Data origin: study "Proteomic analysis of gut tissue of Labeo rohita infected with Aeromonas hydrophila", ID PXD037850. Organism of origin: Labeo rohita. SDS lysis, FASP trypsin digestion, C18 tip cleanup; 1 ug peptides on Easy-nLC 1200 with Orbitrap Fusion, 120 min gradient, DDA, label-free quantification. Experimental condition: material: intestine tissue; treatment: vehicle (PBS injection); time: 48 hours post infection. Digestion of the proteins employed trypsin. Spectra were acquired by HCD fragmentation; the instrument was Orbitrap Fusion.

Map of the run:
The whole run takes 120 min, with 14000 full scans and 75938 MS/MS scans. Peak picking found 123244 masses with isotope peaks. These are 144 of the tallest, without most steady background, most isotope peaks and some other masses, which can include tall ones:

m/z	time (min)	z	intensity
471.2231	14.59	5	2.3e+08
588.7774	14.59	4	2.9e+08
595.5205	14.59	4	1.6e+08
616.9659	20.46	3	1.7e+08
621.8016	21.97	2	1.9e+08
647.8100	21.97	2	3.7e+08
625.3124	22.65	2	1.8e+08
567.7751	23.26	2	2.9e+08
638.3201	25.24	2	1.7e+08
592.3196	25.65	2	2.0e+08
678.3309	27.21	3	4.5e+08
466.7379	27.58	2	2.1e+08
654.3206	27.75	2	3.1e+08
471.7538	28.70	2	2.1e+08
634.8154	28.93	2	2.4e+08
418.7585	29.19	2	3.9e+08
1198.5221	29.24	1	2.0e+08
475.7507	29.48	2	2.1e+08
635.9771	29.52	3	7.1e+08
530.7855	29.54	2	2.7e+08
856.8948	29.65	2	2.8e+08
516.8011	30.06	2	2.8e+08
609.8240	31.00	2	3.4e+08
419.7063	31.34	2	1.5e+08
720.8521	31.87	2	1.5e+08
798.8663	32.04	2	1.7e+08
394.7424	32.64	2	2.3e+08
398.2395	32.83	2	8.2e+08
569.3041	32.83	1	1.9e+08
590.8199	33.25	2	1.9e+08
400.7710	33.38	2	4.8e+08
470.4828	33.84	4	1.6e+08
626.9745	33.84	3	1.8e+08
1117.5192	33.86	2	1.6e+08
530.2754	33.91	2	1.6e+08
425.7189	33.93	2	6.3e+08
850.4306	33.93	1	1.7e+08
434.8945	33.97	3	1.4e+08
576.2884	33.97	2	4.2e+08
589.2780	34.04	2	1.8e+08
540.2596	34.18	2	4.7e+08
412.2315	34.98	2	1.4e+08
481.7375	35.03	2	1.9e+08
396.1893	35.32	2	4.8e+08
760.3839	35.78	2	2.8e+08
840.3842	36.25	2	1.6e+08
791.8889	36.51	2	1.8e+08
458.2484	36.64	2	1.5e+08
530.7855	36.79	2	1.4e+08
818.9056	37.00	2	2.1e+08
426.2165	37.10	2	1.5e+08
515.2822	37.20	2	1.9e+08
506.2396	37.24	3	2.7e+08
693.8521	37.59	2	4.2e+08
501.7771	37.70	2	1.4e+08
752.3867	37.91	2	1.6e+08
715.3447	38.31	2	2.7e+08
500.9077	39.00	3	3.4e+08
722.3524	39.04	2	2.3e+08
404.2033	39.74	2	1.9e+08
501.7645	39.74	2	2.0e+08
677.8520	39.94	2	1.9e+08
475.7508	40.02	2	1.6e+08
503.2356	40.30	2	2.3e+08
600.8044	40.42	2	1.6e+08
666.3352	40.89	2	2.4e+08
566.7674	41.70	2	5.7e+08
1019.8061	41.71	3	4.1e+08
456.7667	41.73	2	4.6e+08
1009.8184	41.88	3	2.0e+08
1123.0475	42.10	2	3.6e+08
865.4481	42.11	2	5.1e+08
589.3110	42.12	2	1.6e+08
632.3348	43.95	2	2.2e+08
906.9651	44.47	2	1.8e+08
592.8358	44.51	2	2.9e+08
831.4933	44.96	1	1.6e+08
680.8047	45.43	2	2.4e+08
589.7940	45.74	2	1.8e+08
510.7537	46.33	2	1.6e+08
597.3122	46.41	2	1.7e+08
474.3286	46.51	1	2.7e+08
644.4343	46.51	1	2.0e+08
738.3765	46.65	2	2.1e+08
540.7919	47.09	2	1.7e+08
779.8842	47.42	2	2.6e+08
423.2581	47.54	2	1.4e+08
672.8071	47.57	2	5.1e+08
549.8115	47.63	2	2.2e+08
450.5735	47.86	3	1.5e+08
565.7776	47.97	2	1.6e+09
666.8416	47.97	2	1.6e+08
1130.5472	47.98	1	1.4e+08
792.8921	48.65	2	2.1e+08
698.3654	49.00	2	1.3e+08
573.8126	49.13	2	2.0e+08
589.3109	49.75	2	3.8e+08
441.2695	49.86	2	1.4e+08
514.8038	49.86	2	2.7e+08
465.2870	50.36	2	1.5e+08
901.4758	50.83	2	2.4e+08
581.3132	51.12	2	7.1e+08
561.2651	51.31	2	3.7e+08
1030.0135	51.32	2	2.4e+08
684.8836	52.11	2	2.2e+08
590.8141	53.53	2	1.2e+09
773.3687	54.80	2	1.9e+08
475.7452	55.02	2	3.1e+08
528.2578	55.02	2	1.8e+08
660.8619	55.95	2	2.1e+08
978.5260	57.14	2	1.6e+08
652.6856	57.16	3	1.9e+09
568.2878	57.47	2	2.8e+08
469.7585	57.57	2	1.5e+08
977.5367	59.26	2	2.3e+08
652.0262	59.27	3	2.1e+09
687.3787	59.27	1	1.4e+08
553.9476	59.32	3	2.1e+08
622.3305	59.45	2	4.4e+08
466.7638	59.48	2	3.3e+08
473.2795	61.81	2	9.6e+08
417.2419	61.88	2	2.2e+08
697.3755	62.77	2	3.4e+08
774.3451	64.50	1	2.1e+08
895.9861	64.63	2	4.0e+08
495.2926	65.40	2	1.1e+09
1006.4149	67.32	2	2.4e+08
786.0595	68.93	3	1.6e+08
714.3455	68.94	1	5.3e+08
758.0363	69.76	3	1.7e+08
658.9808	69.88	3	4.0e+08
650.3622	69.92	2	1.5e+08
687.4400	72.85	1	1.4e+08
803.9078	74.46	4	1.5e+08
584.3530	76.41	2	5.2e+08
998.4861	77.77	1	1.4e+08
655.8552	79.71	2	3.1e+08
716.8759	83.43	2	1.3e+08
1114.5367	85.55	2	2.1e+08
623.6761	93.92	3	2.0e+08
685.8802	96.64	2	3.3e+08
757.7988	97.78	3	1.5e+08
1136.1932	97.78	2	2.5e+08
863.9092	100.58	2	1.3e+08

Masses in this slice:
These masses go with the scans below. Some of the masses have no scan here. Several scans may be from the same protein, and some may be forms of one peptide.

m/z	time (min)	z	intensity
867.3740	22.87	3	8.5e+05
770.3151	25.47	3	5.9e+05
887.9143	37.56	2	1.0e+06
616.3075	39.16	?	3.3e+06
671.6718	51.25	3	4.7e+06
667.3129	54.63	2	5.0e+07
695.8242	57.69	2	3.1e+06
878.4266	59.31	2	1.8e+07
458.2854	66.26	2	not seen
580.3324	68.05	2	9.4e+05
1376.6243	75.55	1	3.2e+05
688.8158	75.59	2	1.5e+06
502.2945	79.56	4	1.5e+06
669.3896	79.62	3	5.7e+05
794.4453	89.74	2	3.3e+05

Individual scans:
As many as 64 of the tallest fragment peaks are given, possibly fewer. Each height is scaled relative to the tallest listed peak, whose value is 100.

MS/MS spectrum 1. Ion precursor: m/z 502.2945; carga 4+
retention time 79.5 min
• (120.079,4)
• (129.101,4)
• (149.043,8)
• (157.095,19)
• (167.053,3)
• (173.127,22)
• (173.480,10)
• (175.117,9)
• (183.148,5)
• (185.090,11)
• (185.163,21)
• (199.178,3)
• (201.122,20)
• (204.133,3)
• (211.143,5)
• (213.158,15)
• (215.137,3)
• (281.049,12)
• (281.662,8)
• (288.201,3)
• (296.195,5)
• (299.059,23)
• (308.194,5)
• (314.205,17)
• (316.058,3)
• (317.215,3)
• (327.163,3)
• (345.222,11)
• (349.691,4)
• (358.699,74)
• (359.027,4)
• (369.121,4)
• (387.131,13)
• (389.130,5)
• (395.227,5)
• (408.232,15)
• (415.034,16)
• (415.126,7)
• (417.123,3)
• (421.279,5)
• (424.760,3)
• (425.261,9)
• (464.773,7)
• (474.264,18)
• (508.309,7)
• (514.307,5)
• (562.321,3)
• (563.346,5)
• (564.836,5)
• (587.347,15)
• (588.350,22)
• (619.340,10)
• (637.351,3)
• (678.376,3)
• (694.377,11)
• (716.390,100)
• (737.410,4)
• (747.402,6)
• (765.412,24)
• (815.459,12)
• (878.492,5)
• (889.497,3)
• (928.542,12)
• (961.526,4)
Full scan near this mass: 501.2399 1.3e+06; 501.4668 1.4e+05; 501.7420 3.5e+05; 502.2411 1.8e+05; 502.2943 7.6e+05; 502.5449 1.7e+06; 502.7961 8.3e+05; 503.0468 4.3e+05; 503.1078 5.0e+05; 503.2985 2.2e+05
ID: SPPLLEGALTVLVPGHHLR (very strong, 99%)
Peak labels: a2 = 157.095, int(TV-28) = 173.127, y1 = 175.117, int(PL-28) = 183.148, b2 = 185.090, int(VL-28) = 185.163, int(TV) = 201.122, int(PL) = 211.143, int(VL) = 213.158, int(LT) = 215.137, y4^2+ = 281.662, y2 = 288.201, int(LTV-18) = 296.195, int(PPL) = 308.194, int(LTV) = 314.205, y6^2+ = 358.699, b4 = 395.227, y7^2+ = 408.232, int(PPLL) = 421.279, y3 = 425.261, y8^2+ = 464.773, b5 = 508.309, y9^2+ = 514.307, y4 = 562.321, y10^2+ = 564.836, y5 = 619.340, b6 = 637.351, b7 = 694.377, y6 = 716.390, a8 = 737.410, b8-18 = 747.402, b8 = 765.412, y7 = 815.459, b9 = 878.492, y8 = 928.542, b10-18 = 961.526

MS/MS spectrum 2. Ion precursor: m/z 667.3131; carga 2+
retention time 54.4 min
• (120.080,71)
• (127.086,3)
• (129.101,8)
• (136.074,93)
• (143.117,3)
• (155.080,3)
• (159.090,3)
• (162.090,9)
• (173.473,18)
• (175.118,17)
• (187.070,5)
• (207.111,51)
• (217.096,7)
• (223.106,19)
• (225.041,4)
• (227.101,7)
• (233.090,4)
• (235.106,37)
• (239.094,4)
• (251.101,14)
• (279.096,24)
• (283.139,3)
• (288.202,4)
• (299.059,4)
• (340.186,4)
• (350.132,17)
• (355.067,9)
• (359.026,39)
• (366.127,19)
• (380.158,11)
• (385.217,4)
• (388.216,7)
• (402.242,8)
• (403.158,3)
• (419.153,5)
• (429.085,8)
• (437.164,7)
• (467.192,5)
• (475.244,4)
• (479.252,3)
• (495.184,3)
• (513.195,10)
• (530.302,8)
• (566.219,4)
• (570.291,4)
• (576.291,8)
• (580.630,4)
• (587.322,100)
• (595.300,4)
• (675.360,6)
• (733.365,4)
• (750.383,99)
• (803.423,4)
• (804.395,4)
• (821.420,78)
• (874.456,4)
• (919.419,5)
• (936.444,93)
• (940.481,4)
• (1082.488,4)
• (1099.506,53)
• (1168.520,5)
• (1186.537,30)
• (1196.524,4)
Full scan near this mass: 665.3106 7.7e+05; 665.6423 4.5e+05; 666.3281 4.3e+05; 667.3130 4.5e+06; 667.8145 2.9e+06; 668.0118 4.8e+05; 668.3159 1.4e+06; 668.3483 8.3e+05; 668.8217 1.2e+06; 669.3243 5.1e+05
ID: FSYDAYGQNIR (very strong, 99%)
Peak labels: imm. F = 120.080, imm. Y = 136.074, y1 = 175.118, int(DA) = 187.070, a2 = 207.111, b2-18 = 217.096, int(SY-28) = 223.106, int(SY-18) = 233.090, b2 = 235.106, int(SY) = 251.101, int(YD) = 279.096, y2 = 288.202, int(YDA) = 350.132, int(SYD) = 366.127, b3-18 = 380.158, y3-17 = 385.217, y3 = 402.242, int(SYDA) = 437.164, b4-18 = 495.184, b4 = 513.195, y4 = 530.302, b5-18 = 566.219, y5-17 = 570.291, y5 = 587.322, y6 = 750.383, y7-17 = 804.395, y7 = 821.420, y8-17 = 919.419, y8 = 936.444, y9-17 = 1082.488, y9 = 1099.506, y10-18 = 1168.520, y10 = 1186.537

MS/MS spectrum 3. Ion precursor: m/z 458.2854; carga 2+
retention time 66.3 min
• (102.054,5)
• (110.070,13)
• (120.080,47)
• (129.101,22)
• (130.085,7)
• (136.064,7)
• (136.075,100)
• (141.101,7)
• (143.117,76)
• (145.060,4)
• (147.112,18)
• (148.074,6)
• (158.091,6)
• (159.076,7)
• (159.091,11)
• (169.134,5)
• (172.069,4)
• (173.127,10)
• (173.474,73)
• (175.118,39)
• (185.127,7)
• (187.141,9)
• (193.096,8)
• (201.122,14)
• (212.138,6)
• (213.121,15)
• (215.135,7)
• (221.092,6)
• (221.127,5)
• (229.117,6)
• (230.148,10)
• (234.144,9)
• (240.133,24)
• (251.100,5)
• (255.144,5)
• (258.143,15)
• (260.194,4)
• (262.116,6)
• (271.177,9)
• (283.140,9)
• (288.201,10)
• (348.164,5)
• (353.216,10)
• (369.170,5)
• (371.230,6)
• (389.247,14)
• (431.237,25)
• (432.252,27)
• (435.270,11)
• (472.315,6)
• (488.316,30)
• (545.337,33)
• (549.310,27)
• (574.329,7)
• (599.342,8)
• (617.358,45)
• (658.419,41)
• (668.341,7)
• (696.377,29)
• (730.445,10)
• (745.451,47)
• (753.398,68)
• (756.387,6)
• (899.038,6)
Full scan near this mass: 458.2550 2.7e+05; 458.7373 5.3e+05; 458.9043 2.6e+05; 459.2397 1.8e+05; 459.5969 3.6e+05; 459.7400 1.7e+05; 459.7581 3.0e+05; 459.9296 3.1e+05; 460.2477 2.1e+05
ID: EKLEKLR (weak, 55%)
Peak labels: a1 = 102.054, y1-17 = 158.091, y1 = 175.118, a2 = 230.148, b2-18 = 240.133, b2 = 258.143, y2-17 = 271.177, y2 = 288.201, b3-18 = 353.216, b3 = 371.230, y4 = 545.337, y5 = 658.419

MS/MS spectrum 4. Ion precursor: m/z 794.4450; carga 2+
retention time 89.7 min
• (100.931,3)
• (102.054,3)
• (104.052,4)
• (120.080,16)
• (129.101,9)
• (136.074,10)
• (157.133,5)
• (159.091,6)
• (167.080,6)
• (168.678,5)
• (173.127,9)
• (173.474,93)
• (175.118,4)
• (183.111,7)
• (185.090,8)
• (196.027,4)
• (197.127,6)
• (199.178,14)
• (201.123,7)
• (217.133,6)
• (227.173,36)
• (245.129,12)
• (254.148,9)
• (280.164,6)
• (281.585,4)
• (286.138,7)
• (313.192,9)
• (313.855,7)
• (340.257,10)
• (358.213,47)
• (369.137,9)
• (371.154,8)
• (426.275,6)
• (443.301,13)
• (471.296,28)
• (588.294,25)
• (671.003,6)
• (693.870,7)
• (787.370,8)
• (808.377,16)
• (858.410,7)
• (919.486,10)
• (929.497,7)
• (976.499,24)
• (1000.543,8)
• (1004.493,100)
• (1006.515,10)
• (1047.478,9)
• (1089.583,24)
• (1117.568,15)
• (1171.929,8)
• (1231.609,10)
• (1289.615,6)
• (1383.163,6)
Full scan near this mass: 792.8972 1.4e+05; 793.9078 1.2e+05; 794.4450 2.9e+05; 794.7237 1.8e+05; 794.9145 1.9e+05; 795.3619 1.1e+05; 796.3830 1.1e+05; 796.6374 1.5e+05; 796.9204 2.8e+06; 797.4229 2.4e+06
ID: LLMLLPVGYPASDAK (strong, 90%)
Peak labels: imm. M = 104.052, y1-18 = 129.101, imm. Y = 136.074, int(PV) = 197.127, a2 = 199.178, y2-17 = 201.123, int(LM-28) = 217.133, b2 = 227.173, int(LM) = 245.129, int(PVG) = 254.148, b3 = 358.213, int(PASD) = 371.154, a4 = 443.301, b4 = 471.296, y6 = 588.294, y8 = 808.377, y10 = 1004.493

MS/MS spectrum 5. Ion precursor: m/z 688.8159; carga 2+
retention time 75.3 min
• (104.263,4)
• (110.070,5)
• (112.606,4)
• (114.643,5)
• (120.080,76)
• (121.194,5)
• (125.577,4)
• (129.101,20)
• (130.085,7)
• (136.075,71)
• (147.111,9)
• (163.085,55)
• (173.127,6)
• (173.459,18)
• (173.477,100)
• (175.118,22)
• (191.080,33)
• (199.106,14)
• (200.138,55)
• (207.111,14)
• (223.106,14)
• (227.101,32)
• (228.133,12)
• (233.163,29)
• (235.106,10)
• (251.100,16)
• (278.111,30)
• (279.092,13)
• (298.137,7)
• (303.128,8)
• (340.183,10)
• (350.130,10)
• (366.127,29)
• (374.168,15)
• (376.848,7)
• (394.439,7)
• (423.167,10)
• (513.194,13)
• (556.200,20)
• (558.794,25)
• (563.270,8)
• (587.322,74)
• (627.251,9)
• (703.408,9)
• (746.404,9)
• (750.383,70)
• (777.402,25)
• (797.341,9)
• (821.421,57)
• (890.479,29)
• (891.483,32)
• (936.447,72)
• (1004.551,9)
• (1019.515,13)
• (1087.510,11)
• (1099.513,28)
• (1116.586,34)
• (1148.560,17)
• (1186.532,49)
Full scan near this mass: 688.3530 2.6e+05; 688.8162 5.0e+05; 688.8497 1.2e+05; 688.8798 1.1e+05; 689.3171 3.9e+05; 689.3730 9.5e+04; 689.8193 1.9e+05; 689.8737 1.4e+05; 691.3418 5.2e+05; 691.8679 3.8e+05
Against scan 2, the neutral mass is about 43.01 Da heavier. Recurring here: that scan's y1, y5, y6, y7, y8, y9 and y10. Moved by the same mass: scan 2's b2 to 278.111, b4 to 556.200.
ID: (carb)-FSYDAYGQNIR (strong, 90%)
Peak labels: imm. F = 120.080, imm. Y = 136.075, a1 = 163.085, y1 = 175.118, b1 = 191.080, int(NI-28) = 200.138, int(AY-28) = 207.111, int(SY-28) = 223.106, int(NI) = 228.133, int(AY) = 235.106, int(SY) = 251.100, b2 = 278.111, int(YDA) = 350.130, int(SYD) = 366.127, b3-18 = 423.167, int(YDAY) = 513.194, b4 = 556.200, y5 = 587.322, y6 = 750.383, y7 = 821.421, y8 = 936.447, y9 = 1099.513, y10 = 1186.532

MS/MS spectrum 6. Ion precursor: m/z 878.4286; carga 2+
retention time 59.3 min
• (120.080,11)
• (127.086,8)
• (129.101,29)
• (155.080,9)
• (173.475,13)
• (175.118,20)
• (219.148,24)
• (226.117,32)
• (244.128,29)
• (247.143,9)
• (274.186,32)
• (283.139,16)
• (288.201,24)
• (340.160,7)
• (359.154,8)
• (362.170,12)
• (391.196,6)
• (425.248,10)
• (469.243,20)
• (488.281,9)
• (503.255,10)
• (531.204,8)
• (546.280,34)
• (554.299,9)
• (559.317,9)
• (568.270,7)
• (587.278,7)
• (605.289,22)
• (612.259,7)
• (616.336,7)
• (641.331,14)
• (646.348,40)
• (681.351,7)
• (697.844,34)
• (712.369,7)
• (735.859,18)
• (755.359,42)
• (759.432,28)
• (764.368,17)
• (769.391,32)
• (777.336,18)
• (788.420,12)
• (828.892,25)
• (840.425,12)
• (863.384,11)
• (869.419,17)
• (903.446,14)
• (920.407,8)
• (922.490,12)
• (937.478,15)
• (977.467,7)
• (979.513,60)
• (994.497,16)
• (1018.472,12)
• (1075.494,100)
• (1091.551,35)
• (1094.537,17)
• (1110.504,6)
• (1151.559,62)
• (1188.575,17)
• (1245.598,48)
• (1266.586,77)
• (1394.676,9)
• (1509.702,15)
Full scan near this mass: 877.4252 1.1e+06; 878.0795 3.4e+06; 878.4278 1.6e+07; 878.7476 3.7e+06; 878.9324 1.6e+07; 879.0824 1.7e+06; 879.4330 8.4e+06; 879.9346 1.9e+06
ID: VEGPQGIGDDTALNDVR (very strong, 99%)
Peak labels: y1 = 175.118, y2 = 274.186, int(GPQ) = 283.139, int(GPQG) = 340.160, y4 = 503.255, b6 = 568.270, y5 = 616.336, b7 = 681.351, y14^2+ = 735.859, y15-18^2+ = 755.359, y15^2+ = 764.368, y7 = 788.420, y16^2+ = 828.892, p-18^2+ = 869.419, y8 = 903.446, y9 = 1018.472, y10 = 1075.494, y11 = 1188.575, y12 = 1245.598

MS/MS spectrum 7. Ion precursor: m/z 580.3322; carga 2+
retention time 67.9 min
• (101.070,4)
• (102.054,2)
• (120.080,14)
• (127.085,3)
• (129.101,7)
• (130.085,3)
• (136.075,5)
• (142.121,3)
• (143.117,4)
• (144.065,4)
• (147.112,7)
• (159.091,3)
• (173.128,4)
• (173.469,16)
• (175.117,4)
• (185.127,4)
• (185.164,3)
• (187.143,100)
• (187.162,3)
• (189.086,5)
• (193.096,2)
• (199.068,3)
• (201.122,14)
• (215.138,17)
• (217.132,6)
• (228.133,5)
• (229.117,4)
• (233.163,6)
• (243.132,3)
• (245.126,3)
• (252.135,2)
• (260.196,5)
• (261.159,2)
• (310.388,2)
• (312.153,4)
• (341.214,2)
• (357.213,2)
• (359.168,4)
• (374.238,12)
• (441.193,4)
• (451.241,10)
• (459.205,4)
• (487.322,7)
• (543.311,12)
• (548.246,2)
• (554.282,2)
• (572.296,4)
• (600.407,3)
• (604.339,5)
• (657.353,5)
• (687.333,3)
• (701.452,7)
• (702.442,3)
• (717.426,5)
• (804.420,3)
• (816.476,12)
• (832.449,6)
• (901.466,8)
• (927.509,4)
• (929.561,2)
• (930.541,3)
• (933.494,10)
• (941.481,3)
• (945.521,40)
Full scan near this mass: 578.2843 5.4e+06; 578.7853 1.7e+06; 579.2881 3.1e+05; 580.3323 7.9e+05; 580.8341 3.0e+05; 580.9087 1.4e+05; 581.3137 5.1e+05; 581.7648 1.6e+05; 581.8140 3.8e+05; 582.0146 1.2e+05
ID: TIEDTLINIK (very strong, 99%)
Peak labels: imm. E = 102.054, y1-18 = 129.101, y1-17 = 130.085, y1 = 147.112, a2 = 187.143, b2 = 215.138, int(IN) = 228.133, int(IE) = 243.132, y2 = 260.196, int(LIN) = 341.214, y3-17 = 357.213, y3 = 374.238, b4-18 = 441.193, b4 = 459.205, y4 = 487.322, y5 = 600.407, y6 = 701.452, y7 = 816.476, y8-18 = 927.509, y8 = 945.521
Probable second peptide in the scan: DLTDLQSTLR, 2+, precursor 581.31. Ions: y1 = 175.117, b2 = 229.117, y5 = 604.339, y6 = 717.426, y7 = 832.449, y8 = 933.494

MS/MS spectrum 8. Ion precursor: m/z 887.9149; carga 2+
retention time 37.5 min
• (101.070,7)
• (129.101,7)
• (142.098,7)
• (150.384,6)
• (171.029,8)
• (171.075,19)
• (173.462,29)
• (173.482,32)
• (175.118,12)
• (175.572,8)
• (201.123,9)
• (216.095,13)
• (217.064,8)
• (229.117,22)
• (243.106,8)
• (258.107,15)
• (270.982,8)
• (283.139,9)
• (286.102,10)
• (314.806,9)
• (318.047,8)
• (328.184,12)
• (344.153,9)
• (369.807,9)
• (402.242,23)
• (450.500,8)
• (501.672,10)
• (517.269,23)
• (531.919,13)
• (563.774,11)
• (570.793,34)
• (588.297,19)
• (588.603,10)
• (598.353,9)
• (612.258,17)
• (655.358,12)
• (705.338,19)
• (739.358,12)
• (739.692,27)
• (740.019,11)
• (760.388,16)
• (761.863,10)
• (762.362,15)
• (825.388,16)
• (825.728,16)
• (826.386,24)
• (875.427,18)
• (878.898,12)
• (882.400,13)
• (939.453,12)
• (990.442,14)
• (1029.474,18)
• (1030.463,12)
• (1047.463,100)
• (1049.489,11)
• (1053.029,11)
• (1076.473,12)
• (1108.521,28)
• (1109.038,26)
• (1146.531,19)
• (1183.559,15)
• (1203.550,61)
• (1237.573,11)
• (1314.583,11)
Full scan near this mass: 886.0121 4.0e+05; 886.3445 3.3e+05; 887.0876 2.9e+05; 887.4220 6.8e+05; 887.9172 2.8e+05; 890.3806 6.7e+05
ID: VETNQGVGDDTAAN(deam)NIR (strong, 95%)
Peak labels: imm. Q = 101.070, y1 = 175.118, a2 = 201.123, b2 = 229.117, int(AAN(deam)) = 258.107, int(TNQ) = 344.153, y3 = 402.242, y4 = 517.269, b6-17 = 612.258, y7 = 760.388, p-18^2+ = 878.898, y9 = 990.442, y10 = 1047.463, y11 = 1146.531, y12 = 1203.550, y13-17 = 1314.583

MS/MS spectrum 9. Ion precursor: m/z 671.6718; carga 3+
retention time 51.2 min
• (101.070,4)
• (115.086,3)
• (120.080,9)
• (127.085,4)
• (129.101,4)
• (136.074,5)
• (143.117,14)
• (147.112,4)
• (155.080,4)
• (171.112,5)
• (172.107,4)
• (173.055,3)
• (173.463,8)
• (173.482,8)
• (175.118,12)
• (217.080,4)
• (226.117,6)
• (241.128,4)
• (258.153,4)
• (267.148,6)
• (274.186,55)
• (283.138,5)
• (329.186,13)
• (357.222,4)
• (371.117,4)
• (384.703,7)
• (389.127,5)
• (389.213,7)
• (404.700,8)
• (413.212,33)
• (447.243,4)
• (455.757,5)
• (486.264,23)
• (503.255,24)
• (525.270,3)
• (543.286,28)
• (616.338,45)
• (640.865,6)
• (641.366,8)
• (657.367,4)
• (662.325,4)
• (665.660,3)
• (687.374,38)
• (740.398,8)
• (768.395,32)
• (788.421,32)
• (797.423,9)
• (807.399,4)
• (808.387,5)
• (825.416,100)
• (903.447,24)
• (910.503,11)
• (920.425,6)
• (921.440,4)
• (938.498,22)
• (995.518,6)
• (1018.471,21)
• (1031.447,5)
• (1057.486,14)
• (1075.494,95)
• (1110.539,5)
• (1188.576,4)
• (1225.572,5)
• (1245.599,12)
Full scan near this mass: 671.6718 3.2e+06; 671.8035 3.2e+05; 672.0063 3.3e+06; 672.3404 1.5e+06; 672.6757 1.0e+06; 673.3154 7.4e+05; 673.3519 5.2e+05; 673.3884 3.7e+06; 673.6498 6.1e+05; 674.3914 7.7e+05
Against scan 6, this peptide measures about 257.15 Da heavier. Recurring here: that scan's y4, y5, y7, y8, y9, y10, y11 and y12. Shifted by that mass: that scan's b6 to 825.416 (b8 here), b7 to 938.498 (b9 here).
ID: TRVEGPQGIGDDTALNDVR (very strong, 99%)
Peak labels: imm. Q = 101.070, int(GP-28) = 127.085, int(GI-28) = 143.117, int(GP) = 155.080, int(GI) = 171.112, int(GD) = 173.055, y1 = 175.118, int(DT) = 217.080, int(PQ) = 226.117, b2-17 = 241.128, b2 = 258.153, y2 = 274.186, int(GPQ) = 283.138, b3 = 357.222, b7^2+ = 384.703, int(GDDT) = 389.127, y3 = 389.213, b8-17^2+ = 404.700, b8^2+ = 413.212, b4 = 486.264, y4 = 503.255, b5-18 = 525.270, b5 = 543.286, y5 = 616.338, p-18^3+ = 665.660, y6 = 687.374, a7 = 740.398, b7 = 768.395, y7 = 788.421, a8 = 797.423, b8-18 = 807.399, b8-17 = 808.387, b8 = 825.416, y8 = 903.447, a9 = 910.503, b9 = 938.498, b10 = 995.518, y9 = 1018.471, y10-18 = 1057.486, y10 = 1075.494, b11 = 1110.539, y11 = 1188.576, b12 = 1225.572, y12 = 1245.599

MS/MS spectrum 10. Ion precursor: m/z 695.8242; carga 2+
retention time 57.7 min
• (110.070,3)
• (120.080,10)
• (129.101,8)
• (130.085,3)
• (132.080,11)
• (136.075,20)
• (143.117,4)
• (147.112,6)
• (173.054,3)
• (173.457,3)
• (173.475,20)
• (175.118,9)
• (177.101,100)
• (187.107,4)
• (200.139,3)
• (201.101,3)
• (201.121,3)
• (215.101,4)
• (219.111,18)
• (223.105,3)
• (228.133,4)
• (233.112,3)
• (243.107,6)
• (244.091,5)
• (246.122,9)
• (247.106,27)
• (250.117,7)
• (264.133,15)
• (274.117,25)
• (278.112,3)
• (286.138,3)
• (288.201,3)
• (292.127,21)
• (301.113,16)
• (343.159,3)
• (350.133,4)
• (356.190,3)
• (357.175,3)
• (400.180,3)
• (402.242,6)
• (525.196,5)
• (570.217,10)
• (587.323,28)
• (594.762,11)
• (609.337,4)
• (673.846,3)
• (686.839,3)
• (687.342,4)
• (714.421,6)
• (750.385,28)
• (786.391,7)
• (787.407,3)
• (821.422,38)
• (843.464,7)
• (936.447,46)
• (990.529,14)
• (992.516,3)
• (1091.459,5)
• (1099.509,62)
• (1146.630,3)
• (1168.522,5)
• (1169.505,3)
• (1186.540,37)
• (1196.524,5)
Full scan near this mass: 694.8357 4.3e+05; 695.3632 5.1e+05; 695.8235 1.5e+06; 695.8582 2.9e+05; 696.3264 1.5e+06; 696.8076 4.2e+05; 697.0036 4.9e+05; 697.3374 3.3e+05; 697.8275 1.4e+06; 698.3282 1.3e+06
Compared with scan 2, the neutral mass is about 57.02 Da heavier. The peaks in common include that scan's y2, y3, y5, y6, y7, y8, y9 and y10. Moved by the same mass: scan 2's b2 to 292.127, b4 to 570.217.
ID: (cam)-FSYDAYGQNIR (strong, 85%)
Peak labels: imm. F = 120.080, imm. Y = 136.075, y1 = 175.118, a1 = 177.101, int(NI-28) = 200.139, int(NI) = 228.133, int(QN) = 243.107, a2 = 264.133, b2-18 = 274.117, y2 = 288.201, b2 = 292.127, int(YDA) = 350.133, int(QNI) = 356.190, y3 = 402.242, b4 = 570.217, y5 = 587.323, y6 = 750.385, y7 = 821.422, y8 = 936.447, y9 = 1099.509, y10-18 = 1168.522, y10-17 = 1169.505, y10 = 1186.540

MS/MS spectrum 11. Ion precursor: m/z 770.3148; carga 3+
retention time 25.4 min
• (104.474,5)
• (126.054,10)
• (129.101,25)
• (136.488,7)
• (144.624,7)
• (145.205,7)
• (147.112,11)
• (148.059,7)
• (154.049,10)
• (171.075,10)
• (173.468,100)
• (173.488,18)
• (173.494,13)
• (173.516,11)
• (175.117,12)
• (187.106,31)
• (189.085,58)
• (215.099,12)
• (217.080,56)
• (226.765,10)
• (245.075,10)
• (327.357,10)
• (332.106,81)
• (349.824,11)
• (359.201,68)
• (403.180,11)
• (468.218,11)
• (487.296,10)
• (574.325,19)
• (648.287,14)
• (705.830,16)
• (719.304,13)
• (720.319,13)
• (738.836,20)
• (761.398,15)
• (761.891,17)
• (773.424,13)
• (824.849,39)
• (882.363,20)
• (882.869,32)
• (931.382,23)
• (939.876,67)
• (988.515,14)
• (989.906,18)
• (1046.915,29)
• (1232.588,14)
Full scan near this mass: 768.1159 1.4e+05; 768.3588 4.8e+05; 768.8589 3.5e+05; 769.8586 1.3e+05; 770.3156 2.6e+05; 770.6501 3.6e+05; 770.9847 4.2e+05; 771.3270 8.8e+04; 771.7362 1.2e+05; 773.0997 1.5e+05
ID: SEDVDDGDEDEDSQAQSKPSR (very strong, 99%)
Peak labels: y1 = 175.117, int(DV-28) = 187.106, a2 = 189.085, int(DV) = 215.099, b2 = 217.080, int(ED) = 245.075, b3 = 332.106, y3 = 359.201, y4 = 487.296, y5 = 574.325, y13^2+ = 738.836, y7 = 773.424, y15^2+ = 824.849, y16^2+ = 882.363, y16^2+ 13C = 882.869, y17^2+ = 939.876, y9 = 988.515, y19^2+ = 1046.915, y11 = 1232.588

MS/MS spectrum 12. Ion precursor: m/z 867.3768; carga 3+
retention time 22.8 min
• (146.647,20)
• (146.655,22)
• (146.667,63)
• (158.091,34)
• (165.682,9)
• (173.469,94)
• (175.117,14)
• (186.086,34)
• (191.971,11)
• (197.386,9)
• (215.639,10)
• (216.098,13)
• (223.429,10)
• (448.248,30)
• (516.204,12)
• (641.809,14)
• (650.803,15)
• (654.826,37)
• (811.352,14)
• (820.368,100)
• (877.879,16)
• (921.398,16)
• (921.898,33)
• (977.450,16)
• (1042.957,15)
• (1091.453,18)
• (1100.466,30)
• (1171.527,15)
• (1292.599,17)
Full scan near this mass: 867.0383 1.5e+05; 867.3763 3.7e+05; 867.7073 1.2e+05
ID: NASQDNQSDPNEQGHQNTADSVSR with an M+1 precursor (strong, 85%)
Peak labels: a2 = 158.091, y1 = 175.117, b2 = 186.086, int(SQ) = 216.098, y4 = 448.248, b5 = 516.204, y15-18^2+ = 811.352, y15^2+ = 820.368, y16^2+ = 877.879, y17^2+ = 921.398, y17^2+ 13C = 921.898, y9 = 977.450, y20-17^2+ = 1091.453, y11 = 1171.527

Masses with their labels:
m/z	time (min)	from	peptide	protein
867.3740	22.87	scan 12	NASQDNQSDPNEQGHQNTADSVSR with an M+1 precursor	Arfaptin-1 (A0ABQ8N0D6)
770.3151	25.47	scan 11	SEDVDDGDEDEDSQAQSKPSR	Arfaptin-1 (A0ABQ8N0D6)
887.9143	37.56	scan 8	VETNQGVGDDTAAN(deam)NIR	Vitelline membrane outer layer 1-like protein (A0A498MYL9)
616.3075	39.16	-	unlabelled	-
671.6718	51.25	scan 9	TRVEGPQGIGDDTALNDVR	Vitelline membrane outer layer 1-like protein (A0A498MYL9)
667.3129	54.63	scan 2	FSYDAYGQNIR	Ependymin-like protein (A0A498LKT6)
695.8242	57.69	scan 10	(cam)-FSYDAYGQNIR	Ependymin-like protein (A0A498LKT6)
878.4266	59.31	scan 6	VEGPQGIGDDTALNDVR	Vitelline membrane outer layer 1-like protein (A0A498MYL9)
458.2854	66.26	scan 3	EKLEKLR (uncertain)	-
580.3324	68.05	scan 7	TIEDTLINIK	Arfaptin-1 (A0ABQ8N0D6)
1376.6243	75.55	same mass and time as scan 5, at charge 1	(carb)-FSYDAYGQNIR	Ependymin-like protein (A0A498LKT6)
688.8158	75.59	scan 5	(carb)-FSYDAYGQNIR	Ependymin-like protein (A0A498LKT6)
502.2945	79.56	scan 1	SPPLLEGALTVLVPGHHLR	Ependymin-like protein (A0A498LKT6)
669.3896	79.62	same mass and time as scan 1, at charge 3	SPPLLEGALTVLVPGHHLR	Ependymin-like protein (A0A498LKT6)
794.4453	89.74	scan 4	LLMLLPVGYPASDAK	iodotyrosine deiodinase (A0ABQ8LFJ4)

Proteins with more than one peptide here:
- Scans 1, 2, 5 and 10: 2 peptides of Ependymin-like protein (ROHU_012029, A0A498LKT6). These scans cover residues 27-45 and 50-60 of its 216 residues.
- Scans 6, 8 and 9: 3 peptides of Vitelline membrane outer layer 1-like protein (ROHU_022121, A0A498MYL9). These scans cover residues 313-329 and 365-383 of its 581 residues.
- Scans 7, 11 and 12: 3 peptides of Arfaptin-1 (H4Q32_005294, A0ABQ8N0D6). These scans cover residues 11-34, 66-86 and 359-368 of its 483 residues.